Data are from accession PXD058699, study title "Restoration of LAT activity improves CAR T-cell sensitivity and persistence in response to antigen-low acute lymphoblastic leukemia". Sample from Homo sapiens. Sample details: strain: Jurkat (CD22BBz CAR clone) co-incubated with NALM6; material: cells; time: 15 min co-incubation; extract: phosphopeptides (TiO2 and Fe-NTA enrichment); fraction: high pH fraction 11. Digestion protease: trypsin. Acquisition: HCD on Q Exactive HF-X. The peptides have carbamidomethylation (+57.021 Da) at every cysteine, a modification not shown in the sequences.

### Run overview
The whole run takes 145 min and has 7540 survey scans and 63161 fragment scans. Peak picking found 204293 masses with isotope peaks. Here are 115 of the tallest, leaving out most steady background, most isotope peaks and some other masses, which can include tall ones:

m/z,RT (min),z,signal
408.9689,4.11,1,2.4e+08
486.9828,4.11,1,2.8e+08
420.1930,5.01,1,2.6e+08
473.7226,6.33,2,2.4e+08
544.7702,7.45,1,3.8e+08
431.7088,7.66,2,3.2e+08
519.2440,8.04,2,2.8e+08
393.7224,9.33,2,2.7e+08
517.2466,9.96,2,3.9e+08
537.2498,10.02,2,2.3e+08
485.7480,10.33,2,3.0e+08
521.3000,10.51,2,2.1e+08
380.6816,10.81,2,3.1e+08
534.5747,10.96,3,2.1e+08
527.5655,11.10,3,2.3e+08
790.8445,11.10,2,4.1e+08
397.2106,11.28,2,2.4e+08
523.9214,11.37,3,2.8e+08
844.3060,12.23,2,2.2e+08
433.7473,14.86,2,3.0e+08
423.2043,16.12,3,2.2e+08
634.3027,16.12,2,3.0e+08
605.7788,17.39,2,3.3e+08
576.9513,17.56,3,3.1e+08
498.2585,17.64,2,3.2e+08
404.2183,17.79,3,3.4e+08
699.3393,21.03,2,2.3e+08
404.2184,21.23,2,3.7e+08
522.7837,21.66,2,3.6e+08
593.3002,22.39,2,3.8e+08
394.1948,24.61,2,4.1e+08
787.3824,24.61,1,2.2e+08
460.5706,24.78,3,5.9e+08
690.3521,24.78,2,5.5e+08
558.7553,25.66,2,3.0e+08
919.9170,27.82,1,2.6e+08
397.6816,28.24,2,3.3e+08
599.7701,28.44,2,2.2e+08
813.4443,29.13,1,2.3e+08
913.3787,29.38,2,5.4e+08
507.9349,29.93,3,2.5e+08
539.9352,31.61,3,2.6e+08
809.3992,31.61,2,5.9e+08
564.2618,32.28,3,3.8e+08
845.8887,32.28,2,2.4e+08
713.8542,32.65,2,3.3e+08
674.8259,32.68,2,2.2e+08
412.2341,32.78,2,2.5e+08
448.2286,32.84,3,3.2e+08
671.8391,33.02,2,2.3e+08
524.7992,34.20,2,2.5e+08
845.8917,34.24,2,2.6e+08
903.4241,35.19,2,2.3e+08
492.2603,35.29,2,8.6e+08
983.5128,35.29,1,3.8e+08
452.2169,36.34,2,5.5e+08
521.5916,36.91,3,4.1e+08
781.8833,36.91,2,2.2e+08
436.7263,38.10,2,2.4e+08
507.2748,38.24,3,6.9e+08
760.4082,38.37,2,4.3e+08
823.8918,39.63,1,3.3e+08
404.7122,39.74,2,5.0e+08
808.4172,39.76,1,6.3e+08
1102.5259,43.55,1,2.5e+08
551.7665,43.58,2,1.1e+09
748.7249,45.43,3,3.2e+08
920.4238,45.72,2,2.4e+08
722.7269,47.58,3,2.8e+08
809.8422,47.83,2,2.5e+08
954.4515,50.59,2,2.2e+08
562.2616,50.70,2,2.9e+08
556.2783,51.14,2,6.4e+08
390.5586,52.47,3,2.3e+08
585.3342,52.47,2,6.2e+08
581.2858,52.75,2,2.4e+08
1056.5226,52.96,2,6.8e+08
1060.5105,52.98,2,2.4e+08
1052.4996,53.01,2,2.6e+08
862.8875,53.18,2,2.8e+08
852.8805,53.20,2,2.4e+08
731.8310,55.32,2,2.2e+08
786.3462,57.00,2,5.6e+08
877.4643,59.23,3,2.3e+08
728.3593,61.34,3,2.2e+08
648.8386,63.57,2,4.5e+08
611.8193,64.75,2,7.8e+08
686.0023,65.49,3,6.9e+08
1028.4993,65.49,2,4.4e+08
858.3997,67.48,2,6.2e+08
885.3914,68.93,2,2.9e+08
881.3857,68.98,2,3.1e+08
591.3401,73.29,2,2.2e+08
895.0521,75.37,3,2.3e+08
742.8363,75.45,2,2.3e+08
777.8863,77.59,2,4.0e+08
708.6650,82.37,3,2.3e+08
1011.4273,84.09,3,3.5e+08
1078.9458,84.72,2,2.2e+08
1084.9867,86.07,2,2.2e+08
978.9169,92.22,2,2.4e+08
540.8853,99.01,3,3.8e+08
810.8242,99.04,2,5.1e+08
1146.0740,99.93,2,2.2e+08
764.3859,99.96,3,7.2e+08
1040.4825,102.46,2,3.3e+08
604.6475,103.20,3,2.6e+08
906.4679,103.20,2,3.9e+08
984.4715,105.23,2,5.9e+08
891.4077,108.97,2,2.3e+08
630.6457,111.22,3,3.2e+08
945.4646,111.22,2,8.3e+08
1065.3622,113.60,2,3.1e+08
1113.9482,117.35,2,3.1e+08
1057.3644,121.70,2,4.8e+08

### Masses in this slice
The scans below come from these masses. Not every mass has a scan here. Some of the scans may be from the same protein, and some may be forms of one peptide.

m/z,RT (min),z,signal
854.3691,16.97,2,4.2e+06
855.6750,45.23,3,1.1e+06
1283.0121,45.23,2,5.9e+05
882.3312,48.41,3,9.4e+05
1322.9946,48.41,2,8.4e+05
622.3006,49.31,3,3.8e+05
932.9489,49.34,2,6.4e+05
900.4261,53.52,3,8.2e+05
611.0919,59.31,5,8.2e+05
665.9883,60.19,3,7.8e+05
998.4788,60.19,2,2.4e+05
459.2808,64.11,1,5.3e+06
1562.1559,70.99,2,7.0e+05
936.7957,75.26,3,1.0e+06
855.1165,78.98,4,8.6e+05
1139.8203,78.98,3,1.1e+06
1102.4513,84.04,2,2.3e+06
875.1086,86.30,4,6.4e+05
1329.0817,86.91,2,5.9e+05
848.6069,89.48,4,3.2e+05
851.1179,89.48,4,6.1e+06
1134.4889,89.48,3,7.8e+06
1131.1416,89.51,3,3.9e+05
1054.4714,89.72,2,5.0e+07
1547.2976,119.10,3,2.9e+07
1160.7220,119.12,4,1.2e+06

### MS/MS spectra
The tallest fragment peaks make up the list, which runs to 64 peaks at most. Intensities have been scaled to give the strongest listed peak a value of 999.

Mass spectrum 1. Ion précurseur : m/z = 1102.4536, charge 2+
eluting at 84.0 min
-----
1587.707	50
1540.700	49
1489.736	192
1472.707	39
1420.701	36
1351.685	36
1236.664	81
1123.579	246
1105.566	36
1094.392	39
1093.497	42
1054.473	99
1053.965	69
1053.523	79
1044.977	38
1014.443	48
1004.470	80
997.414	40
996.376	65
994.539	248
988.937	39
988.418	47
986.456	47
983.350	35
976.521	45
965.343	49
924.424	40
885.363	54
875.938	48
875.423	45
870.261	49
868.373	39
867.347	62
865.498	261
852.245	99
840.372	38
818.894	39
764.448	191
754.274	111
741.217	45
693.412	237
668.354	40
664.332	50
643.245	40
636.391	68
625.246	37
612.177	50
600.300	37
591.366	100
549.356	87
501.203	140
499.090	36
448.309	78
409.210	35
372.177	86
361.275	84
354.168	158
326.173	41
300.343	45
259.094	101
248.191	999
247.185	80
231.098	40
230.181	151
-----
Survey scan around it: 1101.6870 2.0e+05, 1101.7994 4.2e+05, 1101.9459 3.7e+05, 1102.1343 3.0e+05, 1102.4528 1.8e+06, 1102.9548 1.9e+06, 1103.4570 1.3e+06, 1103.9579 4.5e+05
Assigned peaks: y2 +PK[Label:2H(4)] 248.191, y3 +I 361.275, y4 +S 448.309, y5 +T 549.356, y6 +S 636.391, y7 +G 693.412, y8 +A 764.448, y9 +T 865.498, y10 +E 994.539, y11 +E 1123.579, y12 +L 1236.664, y13 +D 1351.685, b2 +EE 259.094, b3 +L 372.177, y2-18 230.181, y10-18 976.521, y11-18 1105.566, y14-98 1420.701, y15-98 1587.707, y17-98^2 924.424, y18-98^2 988.937, b3-18 354.168, b4-18 501.203, b7-98 870.261, b8-98 983.350, a2 231.098
Rank 1: EELM[Oxidation]S[Phospho]S[Phospho]DLEETAGSTSIPK[Label:2H(4)]
Certainty: 99%
Protein: Nucleolar protein 56 (NOP56, O00567)

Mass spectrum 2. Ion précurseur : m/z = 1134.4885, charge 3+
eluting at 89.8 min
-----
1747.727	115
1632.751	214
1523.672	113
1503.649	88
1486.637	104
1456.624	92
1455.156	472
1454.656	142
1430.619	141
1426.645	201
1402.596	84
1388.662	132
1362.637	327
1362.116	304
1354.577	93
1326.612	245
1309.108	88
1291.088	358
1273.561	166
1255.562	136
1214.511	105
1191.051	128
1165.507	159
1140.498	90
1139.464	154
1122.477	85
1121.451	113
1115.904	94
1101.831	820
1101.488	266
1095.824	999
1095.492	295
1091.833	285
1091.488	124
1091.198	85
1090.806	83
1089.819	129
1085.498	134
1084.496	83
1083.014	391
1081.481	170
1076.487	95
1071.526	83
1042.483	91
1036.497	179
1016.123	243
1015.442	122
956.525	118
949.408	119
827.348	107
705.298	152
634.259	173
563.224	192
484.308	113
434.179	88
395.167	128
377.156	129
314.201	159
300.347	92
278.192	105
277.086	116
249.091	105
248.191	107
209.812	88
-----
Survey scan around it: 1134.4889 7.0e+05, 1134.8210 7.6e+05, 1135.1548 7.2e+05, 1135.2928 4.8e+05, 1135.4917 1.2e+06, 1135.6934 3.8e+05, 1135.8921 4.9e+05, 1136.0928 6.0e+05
Assigned peaks: y2 +YK[Label:2H(4)] 314.201, y4 +GL 484.308, y8 956.525, y11 +MWD 1388.662, y13 +ED 1632.751, y18^2 1083.014, y20^2 +TD 1191.051, y21^2 +E 1255.562, y22^2 +A 1291.088, y23^2 +A 1326.612, y24^2 +A 1362.116, y25^2 +E 1426.645, y26^2 +G 1455.156, y27^2 +H 1523.672, y27^3 1016.123, b4-98 395.167, b12-98 1139.464, parent-98^3 1101.831
Rank 1: S[Phospho]STHGEAAAETDSR[Label:13C(6)]PADEDMWDETELGLYK[Label:2H(4)]
Certainty: 80%
Lower-ranked matches: SS[Phospho]THGEAAAETDSR[Label:13C(6)]PADEDMWDETELGLYK[Label:2H(4)] - 10%
Protein: E3 ubiquitin-protein ligase UHRF1 (UHRF1, Q96T88)

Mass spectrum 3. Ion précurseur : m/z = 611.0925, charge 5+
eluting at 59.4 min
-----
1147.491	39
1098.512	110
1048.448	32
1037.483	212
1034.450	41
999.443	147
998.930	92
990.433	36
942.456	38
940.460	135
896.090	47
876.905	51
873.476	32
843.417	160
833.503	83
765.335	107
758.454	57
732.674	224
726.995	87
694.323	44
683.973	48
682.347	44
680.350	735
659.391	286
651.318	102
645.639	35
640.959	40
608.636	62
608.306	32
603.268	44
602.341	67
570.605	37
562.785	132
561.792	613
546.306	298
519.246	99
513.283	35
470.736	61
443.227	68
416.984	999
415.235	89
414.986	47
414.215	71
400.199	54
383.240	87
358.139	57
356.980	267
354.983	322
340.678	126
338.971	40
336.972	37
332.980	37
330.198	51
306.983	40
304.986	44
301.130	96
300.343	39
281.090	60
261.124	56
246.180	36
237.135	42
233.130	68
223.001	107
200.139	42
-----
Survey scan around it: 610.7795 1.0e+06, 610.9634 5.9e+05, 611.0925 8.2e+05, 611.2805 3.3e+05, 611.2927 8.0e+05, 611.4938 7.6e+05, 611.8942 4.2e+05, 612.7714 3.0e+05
Assigned peaks: y2 +VK 246.180, y3 +H 383.240, y4 +Y 546.306, y5 +I 659.391, y5^2 330.198, y6 +V 758.454, y7 +D 873.476, b2 +KA 200.139, b16^3 603.268, b17^3 +L 640.959, b18^3 +E 683.973, b19^3 +E 726.995, b20^2 +D 1147.491, b20^3 765.335, y18-17^2 1037.483, b20-98^2 1098.512, internal YHV 400.199, internal IYH 414.215, internal VIYH 513.283
Rank 1: KAPS[Phospho]RDEPCSSTSRPALEEDVIYHVK
Certainty: 30%
Lower-ranked matches: KAPSRDEPCSSTS[Phospho]RPALEEDVIYHVK - 20%; KAPSRDEPCS[Phospho]STSRPALEEDVIYHVK - 15%; KAPSRDEPCSS[Phospho]TSRPALEEDVIYHVK - 15%
Protein: E3 ubiquitin-protein ligase UHRF1 (UHRF1, Q96T88), if the peptide is right

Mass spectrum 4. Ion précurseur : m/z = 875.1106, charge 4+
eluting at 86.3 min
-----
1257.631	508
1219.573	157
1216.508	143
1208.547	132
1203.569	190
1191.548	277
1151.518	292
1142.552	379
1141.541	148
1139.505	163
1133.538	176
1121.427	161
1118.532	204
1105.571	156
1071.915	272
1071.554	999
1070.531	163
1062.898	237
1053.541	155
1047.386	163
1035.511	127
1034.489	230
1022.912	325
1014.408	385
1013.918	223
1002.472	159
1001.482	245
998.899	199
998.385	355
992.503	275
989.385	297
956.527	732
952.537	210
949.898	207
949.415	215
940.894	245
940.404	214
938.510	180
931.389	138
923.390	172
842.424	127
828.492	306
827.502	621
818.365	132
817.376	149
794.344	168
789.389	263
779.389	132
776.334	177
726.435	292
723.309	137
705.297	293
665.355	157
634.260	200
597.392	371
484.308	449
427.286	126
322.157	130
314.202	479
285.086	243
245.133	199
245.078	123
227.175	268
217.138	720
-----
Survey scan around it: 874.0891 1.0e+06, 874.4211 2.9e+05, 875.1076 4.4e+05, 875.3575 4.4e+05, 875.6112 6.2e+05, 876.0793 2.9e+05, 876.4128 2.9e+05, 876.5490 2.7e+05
Assigned peaks: y2 +YK[Label:2H(4)] 314.202, y3 +L 427.286, y4 +G 484.308, y5 +L 597.392, y6 +E 726.435, y8 +ET 956.527, y9 +D 1071.554, y10 +W 1257.631, y24^3 940.404, b19^2 1047.386, y8-18 938.510, y9-18 1053.541, b8-98 723.309, b9-98 794.344, b10-98 923.390, b19-98^2 998.385, b20-98^2 1071.915
Rank 1: S[Phospho]STHGEAAAETDS[Phospho]R[Label:13C(6)]PADEDM[Oxidation]WDETELGLYK[Label:2H(4)]
Certainty: 35%
Lower-ranked matches: SS[Phospho]THGEAAAETDS[Phospho]R[Label:13C(6)]PADEDM[Oxidation]WDETELGLYK[Label:2H(4)] - 25%; SST[Phospho]HGEAAAETDS[Phospho]R[Label:13C(6)]PADEDM[Oxidation]WDETELGLYK[Label:2H(4)] - 15%; S[Phospho]STHGEAAAET[Phospho]DSR[Label:13C(6)]PADEDM[Oxidation]WDETELGLYK[Label:2H(4)] - 10%
Protein: E3 ubiquitin-protein ligase UHRF1 (UHRF1, Q96T88), if the peptide is right

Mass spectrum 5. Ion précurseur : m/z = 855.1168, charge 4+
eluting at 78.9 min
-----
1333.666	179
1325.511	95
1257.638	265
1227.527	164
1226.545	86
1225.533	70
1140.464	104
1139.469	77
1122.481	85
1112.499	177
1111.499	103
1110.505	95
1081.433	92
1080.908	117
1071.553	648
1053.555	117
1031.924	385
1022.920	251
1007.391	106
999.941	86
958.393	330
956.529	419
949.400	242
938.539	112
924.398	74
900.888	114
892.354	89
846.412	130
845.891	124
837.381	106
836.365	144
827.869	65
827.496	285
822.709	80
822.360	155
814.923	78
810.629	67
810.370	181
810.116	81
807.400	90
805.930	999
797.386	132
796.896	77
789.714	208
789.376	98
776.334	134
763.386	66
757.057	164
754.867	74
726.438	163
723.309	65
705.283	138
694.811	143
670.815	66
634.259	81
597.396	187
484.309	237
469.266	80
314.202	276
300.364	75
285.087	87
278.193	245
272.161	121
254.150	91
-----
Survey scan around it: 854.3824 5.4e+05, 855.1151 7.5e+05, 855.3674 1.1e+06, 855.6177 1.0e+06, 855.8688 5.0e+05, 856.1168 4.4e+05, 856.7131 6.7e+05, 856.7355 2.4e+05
Assigned peaks: y2 +YK[Label:2H(4)] 314.202, y4 +GL 484.309, y5 +L 597.396, y6 +E 726.438, y7 +T 827.496, y8 +E 956.529, y9 +D 1071.553, y10 +W 1257.638, b19^2 1007.391, b20^2 +M[Oxidation] 1080.908, y9-18 1053.555, b8-98 723.309, b12-98 1139.469, b14-98^2 694.811, b17-98^2 836.365, b18-98^2 900.888, b19-98^2 958.393, b20-98^2 1031.924, b12-98 isotope 1140.464
Rank 1: S[Phospho]STHGEAAAETDSR[Label:13C(6)]PADEDM[Oxidation]WDETELGLYK[Label:2H(4)]
Certainty: 35%
Lower-ranked matches: SS[Phospho]THGEAAAETDSR[Label:13C(6)]PADEDM[Oxidation]WDETELGLYK[Label:2H(4)] - 30%; SST[Phospho]HGEAAAETDSR[Label:13C(6)]PADEDM[Oxidation]WDETELGLYK[Label:2H(4)] - 15%
Protein: E3 ubiquitin-protein ligase UHRF1 (UHRF1, Q96T88), if the peptide is right

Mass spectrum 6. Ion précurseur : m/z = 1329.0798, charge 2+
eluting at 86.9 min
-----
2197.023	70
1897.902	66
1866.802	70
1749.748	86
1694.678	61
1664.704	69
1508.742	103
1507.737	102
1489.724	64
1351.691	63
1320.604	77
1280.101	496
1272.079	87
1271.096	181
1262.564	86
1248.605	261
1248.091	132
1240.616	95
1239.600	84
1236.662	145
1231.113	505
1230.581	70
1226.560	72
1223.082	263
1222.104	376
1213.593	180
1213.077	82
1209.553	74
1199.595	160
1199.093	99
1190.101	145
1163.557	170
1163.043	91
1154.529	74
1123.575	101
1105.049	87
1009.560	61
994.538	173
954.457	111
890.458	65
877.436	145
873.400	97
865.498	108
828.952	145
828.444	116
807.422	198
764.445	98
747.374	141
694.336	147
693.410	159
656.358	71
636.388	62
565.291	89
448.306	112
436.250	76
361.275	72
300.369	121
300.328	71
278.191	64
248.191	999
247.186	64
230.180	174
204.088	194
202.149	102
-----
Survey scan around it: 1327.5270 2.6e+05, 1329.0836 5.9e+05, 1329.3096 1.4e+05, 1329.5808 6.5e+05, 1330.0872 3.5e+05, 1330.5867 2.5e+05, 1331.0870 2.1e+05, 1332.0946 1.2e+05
Assigned peaks: y2 +PK[Label:2H(4)] 248.191, y3 +I 361.275, y4 +S 448.306, y6 +ST 636.388, y7 +G 693.410, y8 +A 764.445, y9 +T 865.498, y10 +E 994.538, y11 +E 1123.575, y12 +L 1236.662, y13 +D 1351.691, y2-18 230.180, y15-98 1507.737, y21-18^2 1163.043, b4-98 436.250, b5-98 565.291, b6-98 694.336, b7-98 807.422, b8-98 954.457, b14-98 1694.678, y15-98 isotope 1508.742
Rank 1: S[Phospho]FSK[Label:2H(4)]EELM[Oxidation]SS[Phospho]DLEETAGSTSIPK[Label:2H(4)]
Certainty: 25%
Lower-ranked matches: S[Phospho]FSK[Label:2H(4)]EELM[Oxidation]S[Phospho]SDLEETAGSTSIPK[Label:2H(4)] - 25%; SFS[Phospho]K[Label:2H(4)]EELM[Oxidation]SS[Phospho]DLEETAGSTSIPK[Label:2H(4)] - 25%; SFS[Phospho]K[Label:2H(4)]EELM[Oxidation]S[Phospho]SDLEETAGSTSIPK[Label:2H(4)] - 20%
Protein: Nucleolar protein 56 (NOP56, O00567)

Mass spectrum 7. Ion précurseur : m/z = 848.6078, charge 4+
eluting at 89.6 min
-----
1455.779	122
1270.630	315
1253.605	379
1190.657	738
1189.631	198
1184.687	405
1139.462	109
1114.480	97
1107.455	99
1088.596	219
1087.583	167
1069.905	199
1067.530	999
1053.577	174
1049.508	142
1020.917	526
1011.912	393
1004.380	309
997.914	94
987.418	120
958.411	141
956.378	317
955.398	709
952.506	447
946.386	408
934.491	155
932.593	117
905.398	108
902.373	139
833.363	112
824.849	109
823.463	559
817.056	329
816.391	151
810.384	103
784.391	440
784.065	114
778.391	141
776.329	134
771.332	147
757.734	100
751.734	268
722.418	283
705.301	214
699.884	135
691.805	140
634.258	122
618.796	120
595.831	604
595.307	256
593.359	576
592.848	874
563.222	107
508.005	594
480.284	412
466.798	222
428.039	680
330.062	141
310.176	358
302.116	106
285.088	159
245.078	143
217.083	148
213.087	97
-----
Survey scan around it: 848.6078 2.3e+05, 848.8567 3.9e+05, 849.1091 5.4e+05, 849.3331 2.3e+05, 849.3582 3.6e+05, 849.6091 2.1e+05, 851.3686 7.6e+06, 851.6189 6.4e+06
Assigned peaks: y2 +YK 310.176, y4 +GL 480.284, y5 +L 593.359, y6 +E 722.418, y7 +T 823.463, y8 +E 952.506, y9 +D 1067.530, y10 +W 1253.605, b16^2 824.849, b19^2 +DED 1004.380, b20^2 +M 1069.905, y8-18 934.491, y9-18 1049.508, y10-17^2 618.796, b12-98 1139.462, b14-98^2 691.805, b17-98^2 833.363, b19-98^2 955.398, b20-98^2 1020.917
Rank 1: S[Phospho]STHGEAAAETDSRPADEDMWDETELGLYK
Certainty: 35%
Lower-ranked matches: SS[Phospho]THGEAAAETDSRPADEDMWDETELGLYK - 30%; SST[Phospho]HGEAAAETDSRPADEDMWDETELGLYK - 15%
Protein: E3 ubiquitin-protein ligase UHRF1 (UHRF1, Q96T88)

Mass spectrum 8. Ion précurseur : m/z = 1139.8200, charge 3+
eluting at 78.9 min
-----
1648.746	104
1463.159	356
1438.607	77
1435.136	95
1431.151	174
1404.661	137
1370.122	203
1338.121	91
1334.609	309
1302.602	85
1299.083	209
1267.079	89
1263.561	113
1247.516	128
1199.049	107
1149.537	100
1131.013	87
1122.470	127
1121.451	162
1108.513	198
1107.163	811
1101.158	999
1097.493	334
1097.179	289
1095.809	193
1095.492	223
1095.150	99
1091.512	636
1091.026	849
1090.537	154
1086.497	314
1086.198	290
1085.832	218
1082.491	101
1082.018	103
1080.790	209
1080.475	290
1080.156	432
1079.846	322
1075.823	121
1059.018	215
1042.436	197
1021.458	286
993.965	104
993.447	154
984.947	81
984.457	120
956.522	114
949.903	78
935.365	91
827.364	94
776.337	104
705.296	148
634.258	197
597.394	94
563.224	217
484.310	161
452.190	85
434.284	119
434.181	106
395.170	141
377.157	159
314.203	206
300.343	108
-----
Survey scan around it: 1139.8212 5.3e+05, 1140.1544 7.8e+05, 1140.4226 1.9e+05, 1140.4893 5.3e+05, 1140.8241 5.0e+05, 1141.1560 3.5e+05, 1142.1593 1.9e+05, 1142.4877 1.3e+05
Assigned peaks: y2 +YK[Label:2H(4)] 314.203, y4 +GL 484.310, y5 +L 597.394, y8 +ETE 956.522, y11 +M[Oxidation]WD 1404.661, y13 +ED 1648.746, y18^2 1091.026, y20^2 +TD 1199.049, y21^2 +E 1263.561, y22^2 +A 1299.083, y23^2 +A 1334.609, y24^2 +A 1370.122, y26^2 +GE 1463.159, y27^3 +H 1021.458, y18-64^2 1059.018, y18-18^2 1082.018, y18-17^2 1082.491, y23-64^2 1302.602, y24-64^2 1338.121, y26-64^2 1431.151, b4-98 395.170, b5-98 452.190, parent-98^3 1107.163
Rank 1: S[Phospho]STHGEAAAETDSR[Label:13C(6)]PADEDM[Oxidation]WDETELGLYK[Label:2H(4)]
Certainty: 75%
Lower-ranked matches: SS[Phospho]THGEAAAETDSR[Label:13C(6)]PADEDM[Oxidation]WDETELGLYK[Label:2H(4)] - 10%
Protein: E3 ubiquitin-protein ligase UHRF1 (UHRF1, Q96T88)

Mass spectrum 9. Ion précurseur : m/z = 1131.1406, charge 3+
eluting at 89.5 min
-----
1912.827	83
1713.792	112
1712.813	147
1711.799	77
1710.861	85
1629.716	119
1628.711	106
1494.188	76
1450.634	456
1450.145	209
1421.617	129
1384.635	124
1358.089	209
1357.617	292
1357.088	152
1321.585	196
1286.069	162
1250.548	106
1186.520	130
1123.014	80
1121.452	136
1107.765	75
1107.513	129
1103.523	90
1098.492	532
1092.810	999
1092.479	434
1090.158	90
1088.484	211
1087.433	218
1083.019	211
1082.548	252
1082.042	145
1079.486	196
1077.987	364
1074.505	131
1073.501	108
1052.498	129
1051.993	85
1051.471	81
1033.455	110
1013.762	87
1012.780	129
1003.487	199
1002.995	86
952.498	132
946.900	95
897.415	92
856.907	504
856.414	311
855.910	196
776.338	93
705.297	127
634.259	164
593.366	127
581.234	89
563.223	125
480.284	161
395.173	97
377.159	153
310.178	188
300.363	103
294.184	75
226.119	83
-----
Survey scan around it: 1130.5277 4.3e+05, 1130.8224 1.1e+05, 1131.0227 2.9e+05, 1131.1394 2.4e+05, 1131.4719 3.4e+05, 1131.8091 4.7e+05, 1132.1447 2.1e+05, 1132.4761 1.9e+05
Assigned peaks: y2 +YK 310.178, y4 +GL 480.284, y5 +L 593.366, y8 +ETE 952.498, y11 +MWD 1384.635, y13 +ED 1628.711, y18^2 1077.987, y21^2 +ETD 1250.548, y22^2 +A 1286.069, y23^2 +A 1321.585, y24^2 +A 1357.088, y25^2 +E 1421.617, y26^2 +G 1450.145, y27^3 +H 1012.780, b4-98 395.173, b6-98 581.234, parent-98^3 1098.492, y13 isotope 1629.716
Rank 1: S[Phospho]STHGEAAAETDSRPADEDMWDETELGLYK
Certainty: 75%
Lower-ranked matches: SS[Phospho]THGEAAAETDSRPADEDMWDETELGLYK - 10%
Protein: E3 ubiquitin-protein ligase UHRF1 (UHRF1, Q96T88)

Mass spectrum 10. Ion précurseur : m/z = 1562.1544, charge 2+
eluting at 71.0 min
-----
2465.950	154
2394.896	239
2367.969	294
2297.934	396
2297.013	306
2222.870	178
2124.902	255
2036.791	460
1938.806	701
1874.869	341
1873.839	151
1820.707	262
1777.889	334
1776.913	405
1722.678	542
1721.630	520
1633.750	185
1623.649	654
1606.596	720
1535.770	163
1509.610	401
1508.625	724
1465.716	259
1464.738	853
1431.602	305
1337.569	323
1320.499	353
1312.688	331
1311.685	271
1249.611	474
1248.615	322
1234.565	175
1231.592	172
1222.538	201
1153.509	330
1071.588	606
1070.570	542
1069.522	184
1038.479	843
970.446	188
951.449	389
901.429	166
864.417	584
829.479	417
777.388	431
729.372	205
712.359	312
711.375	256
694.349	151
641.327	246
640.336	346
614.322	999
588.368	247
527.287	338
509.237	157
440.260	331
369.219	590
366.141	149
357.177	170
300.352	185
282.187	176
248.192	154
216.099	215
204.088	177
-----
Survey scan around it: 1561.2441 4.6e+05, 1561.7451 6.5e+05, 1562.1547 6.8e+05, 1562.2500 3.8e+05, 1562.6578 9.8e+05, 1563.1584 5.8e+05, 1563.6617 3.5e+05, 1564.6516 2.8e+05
Assigned peaks: y2 +TR[Label:13C(6)] 282.187, y3 +S 369.219, y4 +A 440.260, y5 +S 527.287, y6 +S 614.322, y7 +Y 777.388, y8 +S 864.417, y9 +S 951.449, y10 +S 1038.479, y11 +D 1153.509, y12 +S[Phospho] 1320.499, y15 +GND 1606.596, y16 +D 1721.630, y17 +V 1820.707, y19 +SE 2036.791, y21 +SV 2222.870, y23 +GD 2394.896, y24 +A 2465.950, b3 +LEN 357.177, b7 729.372, b9 +GD 901.429, y12-98 1222.538, y13-98 1337.569, y15-98 1508.625, y16-98 1623.649, y19-98 1938.806, y21-98 2124.902, y24-98 2367.969, b6-18 640.336, b7-18 711.375, b7-17 712.359, b10-18 970.446, b11-18 1069.522, internal NT 216.099
Rank 1: LENTSLAGDSVSEVDGNDS[Phospho]DSSSYSSASTR[Label:13C(6)]
Certainty: 98%
Protein: Golgin subfamily A member 3 (GOLGA3, Q08378)

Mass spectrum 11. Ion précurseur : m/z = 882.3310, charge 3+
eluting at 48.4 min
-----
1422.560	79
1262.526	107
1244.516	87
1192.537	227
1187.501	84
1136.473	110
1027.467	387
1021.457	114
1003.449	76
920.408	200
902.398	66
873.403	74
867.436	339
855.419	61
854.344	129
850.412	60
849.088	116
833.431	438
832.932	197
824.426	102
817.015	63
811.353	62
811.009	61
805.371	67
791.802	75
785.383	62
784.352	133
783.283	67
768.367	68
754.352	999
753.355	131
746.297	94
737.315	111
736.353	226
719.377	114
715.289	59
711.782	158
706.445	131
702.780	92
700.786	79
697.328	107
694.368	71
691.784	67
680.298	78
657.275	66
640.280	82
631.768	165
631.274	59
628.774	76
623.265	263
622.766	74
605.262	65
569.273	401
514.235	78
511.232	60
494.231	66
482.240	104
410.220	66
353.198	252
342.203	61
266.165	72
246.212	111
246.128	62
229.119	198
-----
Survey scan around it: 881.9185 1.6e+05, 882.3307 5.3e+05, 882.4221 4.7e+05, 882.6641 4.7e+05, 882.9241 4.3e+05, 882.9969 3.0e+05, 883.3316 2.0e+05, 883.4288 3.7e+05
Assigned peaks: y2 +DK[Label:2H(4)] 266.165, y3 +S 353.198, y4 +E 482.240, y5 +S 569.273, y6 +Q 697.328, y7 +G 754.352, y8 +L 867.436, y9 +C 1027.467, y9^2 514.235, y10 +C 1187.501, y11 +G 1244.516, y11^2 622.766, b4 494.231, b5 +E 623.265, b6 +L 736.353, y6-17 680.298, y8-17 850.412, y12-98^2 657.275, b5-18 605.262, b7-98 805.371, b8-98 920.408, b9-98 1021.457, b9-98^2 511.232, b10-98 1136.473
Rank 1: ER[Label:13C(6)]DSELS[Phospho]DTDS[Phospho]GCCLGQSESDK[Label:2H(4)]
Certainty: 80%
Lower-ranked matches: ER[Label:13C(6)]DSELSDT[Phospho]DS[Phospho]GCCLGQSESDK[Label:2H(4)] - 20%
Protein: E3 ubiquitin-protein ligase UHRF1 (UHRF1, Q96T88)

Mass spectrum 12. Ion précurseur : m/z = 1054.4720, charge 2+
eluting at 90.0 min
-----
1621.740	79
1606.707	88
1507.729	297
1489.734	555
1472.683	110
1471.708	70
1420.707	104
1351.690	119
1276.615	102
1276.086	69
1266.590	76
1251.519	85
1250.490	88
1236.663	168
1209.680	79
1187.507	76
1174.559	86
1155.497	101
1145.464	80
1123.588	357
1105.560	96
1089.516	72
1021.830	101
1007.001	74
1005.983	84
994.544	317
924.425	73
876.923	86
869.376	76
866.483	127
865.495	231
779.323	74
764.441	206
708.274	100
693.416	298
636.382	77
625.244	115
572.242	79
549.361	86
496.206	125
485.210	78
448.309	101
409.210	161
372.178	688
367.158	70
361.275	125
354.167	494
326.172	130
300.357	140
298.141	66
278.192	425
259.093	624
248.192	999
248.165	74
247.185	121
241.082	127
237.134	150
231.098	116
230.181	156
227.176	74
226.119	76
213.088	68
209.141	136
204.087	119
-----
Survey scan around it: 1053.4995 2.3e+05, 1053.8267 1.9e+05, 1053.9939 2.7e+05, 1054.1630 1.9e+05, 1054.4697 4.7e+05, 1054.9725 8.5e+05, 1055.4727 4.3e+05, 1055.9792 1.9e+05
Relative to scan 1, the neutral mass is about 95.96 Da lighter. The peaks in common include scan 1's y6, y7, y8, y9, y10, y11, y12 and y13.
Assigned peaks: y2 +PK[Label:2H(4)] 248.192, y3 +I 361.275, y4 +S 448.309, y5 +T 549.361, y6 +S 636.382, y7 +G 693.416, y8 +A 764.441, y9 +T 865.495, y10 +E 994.544, y11 +E 1123.588, y12 +L 1236.663, y13 +D 1351.690, b2 +EE 259.093, b3 +L 372.178, y2-18 230.181, y11-18 1105.560, y14-98 1420.707, y15-98 1507.729, b2-18 241.082, b3-18 354.167, b4-18 485.210, b5-18 572.242, b10-98 1145.464, a2 231.098
Rank 1: EELMSS[Phospho]DLEETAGSTSIPK[Label:2H(4)]
Certainty: 55%
Lower-ranked matches: EELMS[Phospho]SDLEETAGSTSIPK[Label:2H(4)] - 45%
Protein: Nucleolar protein 56 (NOP56, O00567)

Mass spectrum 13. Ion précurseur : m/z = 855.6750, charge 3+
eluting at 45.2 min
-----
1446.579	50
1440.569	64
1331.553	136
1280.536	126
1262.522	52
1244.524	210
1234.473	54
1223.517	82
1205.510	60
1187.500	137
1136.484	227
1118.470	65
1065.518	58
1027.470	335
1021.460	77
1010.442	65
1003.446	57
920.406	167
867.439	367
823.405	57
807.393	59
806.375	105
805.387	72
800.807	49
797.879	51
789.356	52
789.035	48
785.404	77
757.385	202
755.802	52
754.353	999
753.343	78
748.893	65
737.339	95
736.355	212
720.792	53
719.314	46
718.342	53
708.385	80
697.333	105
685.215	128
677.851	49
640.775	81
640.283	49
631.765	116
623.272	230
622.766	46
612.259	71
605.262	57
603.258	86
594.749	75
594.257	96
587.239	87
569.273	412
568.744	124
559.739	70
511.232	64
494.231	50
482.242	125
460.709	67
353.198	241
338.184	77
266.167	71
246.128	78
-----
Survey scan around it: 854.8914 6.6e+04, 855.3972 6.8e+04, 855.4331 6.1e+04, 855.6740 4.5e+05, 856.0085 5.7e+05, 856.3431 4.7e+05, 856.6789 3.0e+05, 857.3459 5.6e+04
Assigned peaks: y2 +DK[Label:2H(4)] 266.167, y3 +S 353.198, y4 +E 482.242, y5 +S 569.273, y6 +Q 697.333, y7 +G 754.353, y8 +L 867.439, y9 +C 1027.470, y10 +C 1187.500, y10^2 594.257, y11 +G 1244.524, y11^2 622.766, y12 +S 1331.553, y13 +D 1446.579, b4 494.231, b5 +E 623.272, b6 +L 736.355, y9-17 1010.442, b5-18 605.262, b6-18 718.342, b7-98 805.387, b8-98 920.406, b8-98^2 460.709, b9-98 1021.460, b9-98^2 511.232, b10-98 1136.484, b10-98^2 568.744, b11-98 1223.517, b11-98^2 612.259, b12-98 1280.536, b12-98^2 640.775, b13-98 1440.569, b13-98^2 720.792, b14-98^2 800.807
Rank 1: ER[Label:13C(6)]DSELS[Phospho]DTDSGCCLGQSESDK[Label:2H(4)]
Certainty: 95%
Protein: E3 ubiquitin-protein ligase UHRF1 (UHRF1, Q96T88)

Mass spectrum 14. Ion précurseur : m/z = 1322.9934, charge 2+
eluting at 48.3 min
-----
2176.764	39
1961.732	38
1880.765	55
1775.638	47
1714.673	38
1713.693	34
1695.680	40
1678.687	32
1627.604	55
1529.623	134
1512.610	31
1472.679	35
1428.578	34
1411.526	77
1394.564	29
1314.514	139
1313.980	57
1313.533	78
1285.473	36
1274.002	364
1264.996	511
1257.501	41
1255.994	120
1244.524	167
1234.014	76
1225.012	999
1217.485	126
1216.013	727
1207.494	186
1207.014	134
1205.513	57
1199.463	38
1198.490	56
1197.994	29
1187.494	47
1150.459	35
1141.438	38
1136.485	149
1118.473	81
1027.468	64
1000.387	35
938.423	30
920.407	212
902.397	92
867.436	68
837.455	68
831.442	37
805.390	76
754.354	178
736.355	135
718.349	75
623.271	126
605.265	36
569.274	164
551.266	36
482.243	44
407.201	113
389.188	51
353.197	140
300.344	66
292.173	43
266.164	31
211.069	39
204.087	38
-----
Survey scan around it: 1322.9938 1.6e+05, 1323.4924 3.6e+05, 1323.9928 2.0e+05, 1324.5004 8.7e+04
Relative to scan 13, the neutral mass is about 79.97 Da heavier. The peaks in common include scan 13's y3, y4, y5, y7, y8, y9, y10 and y11. Shifted by that mass: that scan's y12 to 1411.526.
Assigned peaks: y2 +DK[Label:2H(4)] 266.164, y3 +S 353.197, y4 +E 482.243, y5 +S 569.274, y7 +GQ 754.354, y8 +L 867.436, y9 +C 1027.468, y10 +C 1187.494, y11 +G 1244.524, y12 +S[Phospho] 1411.526, y14 +TD 1627.604, b2 +ER[Label:13C(6)] 292.173, b3 +D 407.201, b5 +SE 623.271, b6 +L 736.355, y5-18 551.266, y12-98 1313.533, y13-98 1428.578, y14-98 1529.623, b3-18 389.188, b5-18 605.265, b6-18 718.349, b7-98 805.390, b8-98 920.407, b8-18 1000.387, b10-98 1136.485, b20-98^2 1141.438, parent-98^2 1274.002, parent-18^2 1313.980
Rank 1: ER[Label:13C(6)]DSELS[Phospho]DTDS[Phospho]GCCLGQSESDK[Label:2H(4)]
Certainty: 95%
Protein: E3 ubiquitin-protein ligase UHRF1 (UHRF1, Q96T88)

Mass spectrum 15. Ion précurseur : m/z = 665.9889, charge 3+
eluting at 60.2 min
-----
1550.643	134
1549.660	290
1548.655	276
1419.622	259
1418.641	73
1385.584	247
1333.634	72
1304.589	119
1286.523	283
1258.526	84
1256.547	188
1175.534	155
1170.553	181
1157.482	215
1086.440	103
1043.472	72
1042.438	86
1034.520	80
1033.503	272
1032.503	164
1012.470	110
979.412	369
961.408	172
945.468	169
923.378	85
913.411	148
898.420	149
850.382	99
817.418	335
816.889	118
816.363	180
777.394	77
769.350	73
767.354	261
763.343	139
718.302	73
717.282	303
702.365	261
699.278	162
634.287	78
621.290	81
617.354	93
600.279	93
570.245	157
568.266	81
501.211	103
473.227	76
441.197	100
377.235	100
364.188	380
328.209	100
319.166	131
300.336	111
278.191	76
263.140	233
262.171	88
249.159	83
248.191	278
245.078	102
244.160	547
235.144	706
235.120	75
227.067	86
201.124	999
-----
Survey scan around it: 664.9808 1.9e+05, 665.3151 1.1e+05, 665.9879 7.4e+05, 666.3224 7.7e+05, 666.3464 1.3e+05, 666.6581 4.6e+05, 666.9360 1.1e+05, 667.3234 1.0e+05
Assigned peaks: y2 +K[Label:2H(4)]P 248.191, y3 +E 377.235, y7 817.418, y9 +SE 1033.503, y10 +H 1170.553, y11 +Y 1333.634, y13^2 +AE 767.354, y14^2 +V 816.889, y15^2 +Y 898.420, b2 +SL 201.124, b3 +Y 364.188, y6-18 702.365, b8-18^2 473.227, internal PVED 441.197, internal AEYH 501.211, internal PVEDE 570.245
Rank 1: SLYVAEYHSEPVEDEK[Label:2H(4)]P
Certainty: 99%
Protein: Probable ATP-dependent RNA helicase DDX6 (DDX6, P26196)

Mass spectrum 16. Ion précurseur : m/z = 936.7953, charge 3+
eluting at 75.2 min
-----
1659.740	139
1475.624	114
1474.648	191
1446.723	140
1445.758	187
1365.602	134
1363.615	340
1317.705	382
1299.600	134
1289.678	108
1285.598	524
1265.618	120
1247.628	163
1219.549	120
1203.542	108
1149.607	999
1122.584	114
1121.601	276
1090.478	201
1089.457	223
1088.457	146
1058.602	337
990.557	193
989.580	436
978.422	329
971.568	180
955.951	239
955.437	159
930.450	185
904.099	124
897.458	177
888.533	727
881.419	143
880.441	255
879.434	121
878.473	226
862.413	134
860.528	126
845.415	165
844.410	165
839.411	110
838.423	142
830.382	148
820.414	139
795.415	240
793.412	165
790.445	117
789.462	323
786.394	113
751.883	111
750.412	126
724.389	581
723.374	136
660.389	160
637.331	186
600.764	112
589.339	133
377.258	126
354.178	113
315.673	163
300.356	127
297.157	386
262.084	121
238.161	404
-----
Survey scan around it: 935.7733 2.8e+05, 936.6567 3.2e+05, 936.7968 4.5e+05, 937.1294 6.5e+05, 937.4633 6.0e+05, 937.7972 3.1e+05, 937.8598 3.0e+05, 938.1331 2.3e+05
Assigned peaks: y6 724.389, y8 +SS[Phospho] 978.422, y10 +LQ 1219.549, y12 +GS 1363.615, y15 +PAQ 1659.740, y15^2 830.382, b3 +LTR[Label:13C(6)] 377.258, b5 +PD 589.339, b7 +SL 789.462, b8 +V 888.533, b9 +T 989.580, b10 +C 1149.607, b12 +PA 1317.705, b13 +Q 1445.758, b13^2 723.374, b14^2 +G 751.883, b15^2 +S 795.415, y6-64 660.389, y6-17^2 354.178, y7-98 793.412, y8-98 880.441, y9-18 1088.457, y9-17 1089.457, y10-98 1121.601, y12-98 1265.618, y13-17 1474.648, b9-18 971.568, b15-18^2 786.394, a8 860.528, internal TC 262.084, internal PAQ 297.157
Rank 1: LTR[Label:13C(6)]PDSLVTCPAQGSLQSS[Phospho]PSM[Oxidation]EIK[Label:2H(4)]
Certainty: 95%
Protein: Transcription factor-like 5 protein (TCFL5, Q9UL49)

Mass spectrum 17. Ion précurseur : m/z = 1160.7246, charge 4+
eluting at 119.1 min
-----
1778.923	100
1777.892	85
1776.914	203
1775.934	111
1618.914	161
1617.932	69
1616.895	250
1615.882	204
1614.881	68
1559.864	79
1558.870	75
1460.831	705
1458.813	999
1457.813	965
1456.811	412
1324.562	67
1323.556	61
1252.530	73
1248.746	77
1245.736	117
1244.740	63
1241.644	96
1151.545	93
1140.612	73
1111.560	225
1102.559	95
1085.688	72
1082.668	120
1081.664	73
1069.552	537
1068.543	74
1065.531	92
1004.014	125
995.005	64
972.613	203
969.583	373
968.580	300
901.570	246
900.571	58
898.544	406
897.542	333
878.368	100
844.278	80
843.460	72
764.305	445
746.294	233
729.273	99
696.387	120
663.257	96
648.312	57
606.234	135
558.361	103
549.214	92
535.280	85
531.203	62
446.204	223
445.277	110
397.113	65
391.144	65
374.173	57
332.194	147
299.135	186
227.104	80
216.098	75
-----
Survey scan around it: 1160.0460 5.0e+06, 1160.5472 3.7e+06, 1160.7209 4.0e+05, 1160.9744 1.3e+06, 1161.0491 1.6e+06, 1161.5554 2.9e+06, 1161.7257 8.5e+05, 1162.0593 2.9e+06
Assigned peaks: y6 696.387, y7 +F 843.460, y9 +PE 1069.552, y9^2 535.280, y11 +TA 1241.644, b8 878.368
Rank 1: DDPPTHSQPDS[Phospho]DDEAEEIQWS[Phospho]DDENTATLTAPEFPEFATK[Label:2H(4)]
Certainty: 10%
Lower-ranked matches: DDPPTHSQPDS[Phospho]DDEAEEIQWSDDENTAT[Phospho]LTAPEFPEFATK[Label:2H(4)] - 10%; DDPPTHS[Phospho]QPDS[Phospho]DDEAEEIQWSDDENTATLTAPEFPEFATK[Label:2H(4)] - 5%; DDPPT[Phospho]HS[Phospho]QPDSDDEAEEIQWSDDENTATLTAPEFPEFATK[Label:2H(4)] - 5%
Protein: Translation initiation factor eIF2 assembly protein (CDC123, O75794), if the peptide is right

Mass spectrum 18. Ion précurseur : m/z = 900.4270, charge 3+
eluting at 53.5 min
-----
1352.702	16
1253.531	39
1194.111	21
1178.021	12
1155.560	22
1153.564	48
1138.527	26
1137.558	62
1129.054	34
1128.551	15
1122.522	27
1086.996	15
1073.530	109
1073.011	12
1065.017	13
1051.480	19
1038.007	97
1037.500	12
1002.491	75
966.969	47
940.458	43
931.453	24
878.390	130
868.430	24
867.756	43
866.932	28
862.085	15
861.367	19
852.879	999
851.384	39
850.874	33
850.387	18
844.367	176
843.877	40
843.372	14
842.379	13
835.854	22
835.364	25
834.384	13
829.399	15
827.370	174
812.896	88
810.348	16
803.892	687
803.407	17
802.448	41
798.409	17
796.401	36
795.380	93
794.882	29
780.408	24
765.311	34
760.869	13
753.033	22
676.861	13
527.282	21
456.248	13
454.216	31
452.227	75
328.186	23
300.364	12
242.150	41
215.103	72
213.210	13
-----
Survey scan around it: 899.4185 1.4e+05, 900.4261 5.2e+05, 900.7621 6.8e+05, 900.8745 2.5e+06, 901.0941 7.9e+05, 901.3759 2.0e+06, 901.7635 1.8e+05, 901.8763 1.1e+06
Assigned peaks: y6 795.380, y9 +EVN 1137.558, y18^2 1051.480, y19^2 +A 1086.996, y20^2 +A 1122.522, y23^3 +VLQ 862.085, b2 +DV 215.103, b3 +L 328.186, b4 +Q 456.248, b5 +A 527.282, y12-98 1352.702, y12-98^2 676.861, y14-98^2 798.409, y15-98^2 866.932, y16-98^2 931.453, y17-98^2 966.969, y18-98^2 1002.491, y19-98^2 1038.007, y20-98^2 1073.530, y21-17^2 1178.021, y22-98^2 1194.111, parent-98^3 867.756
Rank 1: DVLQAAAAEHQDQGQEVNGEVR[Label:13C(6)]S[Phospho]R[Label:13C(6)]
Certainty: 99%
Protein: Golgin subfamily A member 3 (GOLGA3, Q08378)

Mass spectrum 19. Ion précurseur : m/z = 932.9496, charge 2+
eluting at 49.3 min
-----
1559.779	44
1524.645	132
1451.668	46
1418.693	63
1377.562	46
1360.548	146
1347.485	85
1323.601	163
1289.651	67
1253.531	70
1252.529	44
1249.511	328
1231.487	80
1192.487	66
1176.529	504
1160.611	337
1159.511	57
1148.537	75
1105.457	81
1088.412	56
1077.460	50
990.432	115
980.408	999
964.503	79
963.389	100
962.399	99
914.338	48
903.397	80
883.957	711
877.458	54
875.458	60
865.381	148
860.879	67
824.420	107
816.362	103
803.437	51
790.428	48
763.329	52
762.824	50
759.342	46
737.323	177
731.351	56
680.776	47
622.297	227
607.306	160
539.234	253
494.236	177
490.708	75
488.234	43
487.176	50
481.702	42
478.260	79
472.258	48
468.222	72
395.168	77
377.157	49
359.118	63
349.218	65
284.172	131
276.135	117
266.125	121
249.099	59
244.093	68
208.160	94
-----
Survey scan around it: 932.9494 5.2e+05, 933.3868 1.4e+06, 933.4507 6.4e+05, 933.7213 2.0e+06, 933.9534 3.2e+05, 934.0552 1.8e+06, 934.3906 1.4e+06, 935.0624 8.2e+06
Assigned peaks: y2 +GK[Label:2H(4)] 208.160, y8 790.428, y9 +S 877.458, y10 +S 964.503, y12 +PV 1160.611, y13 +E 1289.651, y14 +E 1418.693, b3-98 349.218, b4-98 478.260, b5-98 607.306, b7-98 803.437, b15-98 1559.779, parent-98^2 883.957
Rank 1: FS[Phospho]K[Label:2H(4)]EEPVSSGPEEAVGK[Label:2H(4)]
Certainty: 90%
Protein: Nucleolar protein 56 (NOP56, O00567)

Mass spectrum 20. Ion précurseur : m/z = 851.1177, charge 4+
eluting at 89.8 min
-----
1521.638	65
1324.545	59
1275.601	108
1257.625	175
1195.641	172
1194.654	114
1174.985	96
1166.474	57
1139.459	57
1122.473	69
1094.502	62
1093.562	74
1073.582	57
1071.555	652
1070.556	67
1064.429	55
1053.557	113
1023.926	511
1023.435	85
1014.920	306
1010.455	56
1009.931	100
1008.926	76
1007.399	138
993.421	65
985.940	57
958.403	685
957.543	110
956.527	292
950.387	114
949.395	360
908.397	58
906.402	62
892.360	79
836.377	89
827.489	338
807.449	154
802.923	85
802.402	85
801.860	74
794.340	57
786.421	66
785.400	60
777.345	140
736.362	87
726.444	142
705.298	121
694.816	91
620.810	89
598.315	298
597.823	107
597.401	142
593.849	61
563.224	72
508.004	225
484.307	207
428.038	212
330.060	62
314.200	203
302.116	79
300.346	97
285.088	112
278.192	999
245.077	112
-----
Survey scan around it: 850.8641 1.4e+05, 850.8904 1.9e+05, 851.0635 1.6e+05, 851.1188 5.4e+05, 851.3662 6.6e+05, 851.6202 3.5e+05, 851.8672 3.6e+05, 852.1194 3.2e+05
Assigned peaks: y2 +YK[Label:2H(4)] 314.200, y4 +GL 484.307, y5 +L 597.401, y6 +E 726.444, y7 +T 827.489, y8 +E 956.527, y9 +D 1071.555, y10 +W 1257.625, b19^2 1007.399, y9-18 1053.557, y10-17^2 620.810, b9-98 794.340, b12-98 1139.459, b14-98^2 694.816, b17-98^2 836.377, b19-98^2 958.403, b20-98^2 1023.926, internal DE 245.077, internal WD 302.116
Rank 1: S[Phospho]STHGEAAAETDSR[Label:13C(6)]PADEDMWDETELGLYK[Label:2H(4)]
Certainty: 50%
Lower-ranked matches: SS[Phospho]THGEAAAETDSR[Label:13C(6)]PADEDMWDETELGLYK[Label:2H(4)] - 25%; SST[Phospho]HGEAAAETDSR[Label:13C(6)]PADEDMWDETELGLYK[Label:2H(4)] - 10%
Protein: E3 ubiquitin-protein ligase UHRF1 (UHRF1, Q96T88)

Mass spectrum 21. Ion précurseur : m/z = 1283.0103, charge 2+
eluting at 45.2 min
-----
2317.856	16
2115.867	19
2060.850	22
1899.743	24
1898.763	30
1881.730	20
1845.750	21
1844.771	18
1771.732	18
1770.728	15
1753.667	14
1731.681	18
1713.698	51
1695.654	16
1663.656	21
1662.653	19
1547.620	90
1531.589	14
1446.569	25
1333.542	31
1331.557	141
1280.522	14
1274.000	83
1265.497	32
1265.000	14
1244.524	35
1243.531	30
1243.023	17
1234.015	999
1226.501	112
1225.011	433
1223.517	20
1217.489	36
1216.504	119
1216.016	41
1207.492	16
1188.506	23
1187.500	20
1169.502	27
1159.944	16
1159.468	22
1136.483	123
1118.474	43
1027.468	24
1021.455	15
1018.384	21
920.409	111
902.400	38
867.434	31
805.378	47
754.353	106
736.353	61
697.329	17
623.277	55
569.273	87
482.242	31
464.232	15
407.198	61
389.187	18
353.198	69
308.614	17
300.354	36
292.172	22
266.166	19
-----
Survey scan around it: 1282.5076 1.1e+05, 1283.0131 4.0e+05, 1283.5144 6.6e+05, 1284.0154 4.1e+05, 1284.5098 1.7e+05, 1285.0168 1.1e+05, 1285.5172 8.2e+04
The same neutral mass as scan 13, in a different charge state and at about the same time. Shared peaks include scan 13's y6, y7, y8, y9, y10, y11, y12 and y13.
Assigned peaks: y2 +DK[Label:2H(4)] 266.166, y3 +S 353.198, y4 +E 482.242, y5 +S 569.273, y6 +Q 697.329, y7 +G 754.353, y8 +L 867.434, y9 +C 1027.468, y10 +C 1187.500, y11 +G 1244.524, y12 +S 1331.557, y13 +D 1446.569, y14 +T 1547.620, y15 +D 1662.653, b2 +ER[Label:13C(6)] 292.172, b3 +D 407.198, b5 +SE 623.277, b6 +L 736.353, b8 +S[Phospho]D 1018.384, y4-18 464.232, y10-18 1169.502, y11-18 1226.501, y16-98 1731.681, y17-98 1844.771, y19-98 2060.850, b3-18 389.187, b7-98 805.378, b8-98 920.409, b9-98 1021.455, b10-98 1136.483, b11-98 1223.517, b12-98 1280.522, b15-98 1713.698, b16-98 1770.728, b17-98 1898.763, parent-98^2 1234.015, parent-18^2 1274.000, y10 isotope 1188.506, y15 isotope 1663.656, b16-98 isotope 1771.732
Rank 1: ER[Label:13C(6)]DSELS[Phospho]DTDSGCCLGQSESDK[Label:2H(4)]
Certainty: 99%
Protein: E3 ubiquitin-protein ligase UHRF1 (UHRF1, Q96T88)

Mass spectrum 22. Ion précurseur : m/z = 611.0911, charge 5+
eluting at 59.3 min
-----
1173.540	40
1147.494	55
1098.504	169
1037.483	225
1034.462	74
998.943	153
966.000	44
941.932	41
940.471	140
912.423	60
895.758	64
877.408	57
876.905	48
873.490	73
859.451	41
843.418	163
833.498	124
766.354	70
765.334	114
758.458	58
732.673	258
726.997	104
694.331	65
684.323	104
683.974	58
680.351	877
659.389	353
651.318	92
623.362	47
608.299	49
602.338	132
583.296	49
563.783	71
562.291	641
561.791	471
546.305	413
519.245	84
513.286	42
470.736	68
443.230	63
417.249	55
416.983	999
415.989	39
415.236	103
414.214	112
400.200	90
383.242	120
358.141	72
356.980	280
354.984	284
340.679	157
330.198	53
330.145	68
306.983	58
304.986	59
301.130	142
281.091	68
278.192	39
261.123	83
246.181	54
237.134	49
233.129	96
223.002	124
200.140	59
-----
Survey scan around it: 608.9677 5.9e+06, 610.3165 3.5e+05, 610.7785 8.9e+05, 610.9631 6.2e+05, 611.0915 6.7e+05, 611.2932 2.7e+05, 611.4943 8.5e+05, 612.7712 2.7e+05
Assigned peaks: y2 +VK 246.181, y3 +H 383.242, y4 +Y 546.305, y5 +I 659.389, y5^2 330.198, y6 +V 758.458, y7 +D 873.490, y17^2 966.000, b2 +KA 200.140, b18^3 683.974, b19^3 +E 726.997, b20^2 +D 1147.494, b20^3 765.334, b20-98^2 1098.504, internal YHV 400.200, internal IYH 414.214, internal VIYH 513.286
Rank 1: KAPS[Phospho]RDEPCSSTSRPALEEDVIYHVK
Certainty: 75%
Lower-ranked matches: KAPSRDEPCS[Phospho]STSRPALEEDVIYHVK - 5%
Protein: E3 ubiquitin-protein ligase UHRF1 (UHRF1, Q96T88), if the peptide is right

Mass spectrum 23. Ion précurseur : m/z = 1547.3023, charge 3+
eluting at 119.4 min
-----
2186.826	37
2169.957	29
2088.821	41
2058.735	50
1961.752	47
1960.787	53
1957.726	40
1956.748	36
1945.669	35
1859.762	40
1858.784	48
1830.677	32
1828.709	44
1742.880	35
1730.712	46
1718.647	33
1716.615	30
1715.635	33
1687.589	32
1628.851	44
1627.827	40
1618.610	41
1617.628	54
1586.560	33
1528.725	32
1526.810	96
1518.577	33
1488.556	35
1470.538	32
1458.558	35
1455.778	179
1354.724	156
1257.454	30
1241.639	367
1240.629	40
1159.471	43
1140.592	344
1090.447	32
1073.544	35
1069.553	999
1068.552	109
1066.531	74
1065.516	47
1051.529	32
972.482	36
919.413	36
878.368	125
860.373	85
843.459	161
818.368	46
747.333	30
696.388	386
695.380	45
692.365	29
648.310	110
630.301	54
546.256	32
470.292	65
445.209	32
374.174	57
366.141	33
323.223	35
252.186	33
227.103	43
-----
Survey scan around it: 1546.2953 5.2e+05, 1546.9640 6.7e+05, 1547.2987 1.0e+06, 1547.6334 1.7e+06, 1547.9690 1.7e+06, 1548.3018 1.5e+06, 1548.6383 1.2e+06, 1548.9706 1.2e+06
Assigned peaks: y2 +TK[Label:2H(4)] 252.186, y3 +A 323.223, y4 +F 470.292, y6 +PE 696.388, y7 +F 843.459, y9 +PE 1069.553, y10 +A 1140.592, y11 +T 1241.639, y12 +L 1354.724, y13 +T 1455.778, y14 +A 1526.810, b8 878.368, b10 +PD 1090.447, b11 +S[Phospho] 1257.454, b15 1687.589, b17 +EE 1945.669, b18 +I 2058.735, b19 +Q 2186.826, b11-98 1159.471, b14-98 1518.577, b16-98 1718.647, b18-98 1960.787, b19-98 2088.821, internal PE 227.103, internal PEF 374.174, internal APEF 445.209, internal PEFAT 546.256, internal PPTHSQ 648.310, internal PEFPEF 747.333
Rank 1: DDPPTHSQPDS[Phospho]DDEAEEIQWS[Phospho]DDENTATLTAPEFPEFATK[Label:2H(4)]
Certainty: 85%
Lower-ranked matches: DDPPTHSQPDS[Phospho]DDEAEEIQWSDDENT[Phospho]ATLTAPEFPEFATK[Label:2H(4)] - 10%
Protein: Translation initiation factor eIF2 assembly protein (CDC123, O75794)

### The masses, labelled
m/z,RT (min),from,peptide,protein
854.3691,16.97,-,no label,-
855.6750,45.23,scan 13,ER[Label:13C(6)]DSELS[Phospho]DTDSGCCLGQSESDK[Label:2H(4)],UHRF1
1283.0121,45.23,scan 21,ER[Label:13C(6)]DSELS[Phospho]DTDSGCCLGQSESDK[Label:2H(4)],UHRF1
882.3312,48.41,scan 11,ER[Label:13C(6)]DSELS[Phospho]DTDS[Phospho]GCCLGQSESDK[Label:2H(4)] (site uncertain),UHRF1
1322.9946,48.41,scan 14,ER[Label:13C(6)]DSELS[Phospho]DTDS[Phospho]GCCLGQSESDK[Label:2H(4)],UHRF1
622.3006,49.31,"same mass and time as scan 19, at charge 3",FS[Phospho]K[Label:2H(4)]EEPVSSGPEEAVGK[Label:2H(4)],NOP56
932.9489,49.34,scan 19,FS[Phospho]K[Label:2H(4)]EEPVSSGPEEAVGK[Label:2H(4)],NOP56
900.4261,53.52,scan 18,DVLQAAAAEHQDQGQEVNGEVR[Label:13C(6)]S[Phospho]R[Label:13C(6)],GOLGA3
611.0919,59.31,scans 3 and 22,KAPS[Phospho]RDEPCSSTSRPALEEDVIYHVK (uncertain),"UHRF1, if the peptide is right"
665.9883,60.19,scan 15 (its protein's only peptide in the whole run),SLYVAEYHSEPVEDEK[Label:2H(4)]P,DDX6 (rests on one peptide)
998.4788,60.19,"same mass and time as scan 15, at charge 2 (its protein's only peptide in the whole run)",SLYVAEYHSEPVEDEK[Label:2H(4)]P,DDX6 (rests on one peptide)
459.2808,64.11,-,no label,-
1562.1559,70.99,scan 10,LENTSLAGDSVSEVDGNDS[Phospho]DSSSYSSASTR[Label:13C(6)],GOLGA3
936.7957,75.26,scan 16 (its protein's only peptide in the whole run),LTR[Label:13C(6)]PDSLVTCPAQGSLQSS[Phospho]PSM[Oxidation]EIK[Label:2H(4)],TCFL5 (rests on one peptide)
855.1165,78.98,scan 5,S[Phospho]STHGEAAAETDSR[Label:13C(6)]PADEDM[Oxidation]WDETELGLYK[Label:2H(4)] (only a guess),"UHRF1, if the peptide is right"
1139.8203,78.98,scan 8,S[Phospho]STHGEAAAETDSR[Label:13C(6)]PADEDM[Oxidation]WDETELGLYK[Label:2H(4)] (site uncertain),UHRF1
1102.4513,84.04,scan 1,EELM[Oxidation]S[Phospho]S[Phospho]DLEETAGSTSIPK[Label:2H(4)],NOP56
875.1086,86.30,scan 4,S[Phospho]STHGEAAAETDS[Phospho]R[Label:13C(6)]PADEDM[Oxidation]WDETELGLYK[Label:2H(4)] (only a guess),"UHRF1, if the peptide is right"
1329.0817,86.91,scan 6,S[Phospho]FSK[Label:2H(4)]EELM[Oxidation]SS[Phospho]DLEETAGSTSIPK[Label:2H(4)] (site uncertain),NOP56
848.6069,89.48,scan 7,S[Phospho]STHGEAAAETDSRPADEDMWDETELGLYK (site uncertain),UHRF1
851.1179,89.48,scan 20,S[Phospho]STHGEAAAETDSR[Label:13C(6)]PADEDMWDETELGLYK[Label:2H(4)] (site uncertain),UHRF1
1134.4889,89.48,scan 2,S[Phospho]STHGEAAAETDSR[Label:13C(6)]PADEDMWDETELGLYK[Label:2H(4)] (site uncertain),UHRF1
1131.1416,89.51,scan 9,S[Phospho]STHGEAAAETDSRPADEDMWDETELGLYK (site uncertain),UHRF1
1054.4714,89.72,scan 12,EELMSS[Phospho]DLEETAGSTSIPK[Label:2H(4)] (site uncertain),NOP56
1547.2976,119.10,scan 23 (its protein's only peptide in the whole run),DDPPTHSQPDS[Phospho]DDEAEEIQWS[Phospho]DDENTATLTAPEFPEFATK[Label:2H(4)] (site uncertain),CDC123 (rests on one peptide)
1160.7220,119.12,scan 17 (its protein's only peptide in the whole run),DDPPTHSQPDS[Phospho]DDEAEEIQWS[Phospho]DDENTATLTAPEFPEFATK[Label:2H(4)] (only a guess),"CDC123, if the peptide is right (rests on one peptide)"

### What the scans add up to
- Scans 1, 6, 12 and 19: 3 peptides of Nucleolar protein 56 (NOP56, O00567). These scans cover residues 511-533 and 562-578 of its 594 residues.
- Scans 2, 7, 8, 9, 11, 13, 14, 20 and 21: 2 peptides of E3 ubiquitin-protein ligase UHRF1 (UHRF1, Q96T88). These scans cover residues 85-136 of its 793 residues. Scans 3, 4, 5 and 22 may belong here too.
- Scans 10 and 18: 2 peptides of Golgin subfamily A member 3 (GOLGA3, Q08378). These scans cover residues 297-326 and 363-386 of its 1498 residues.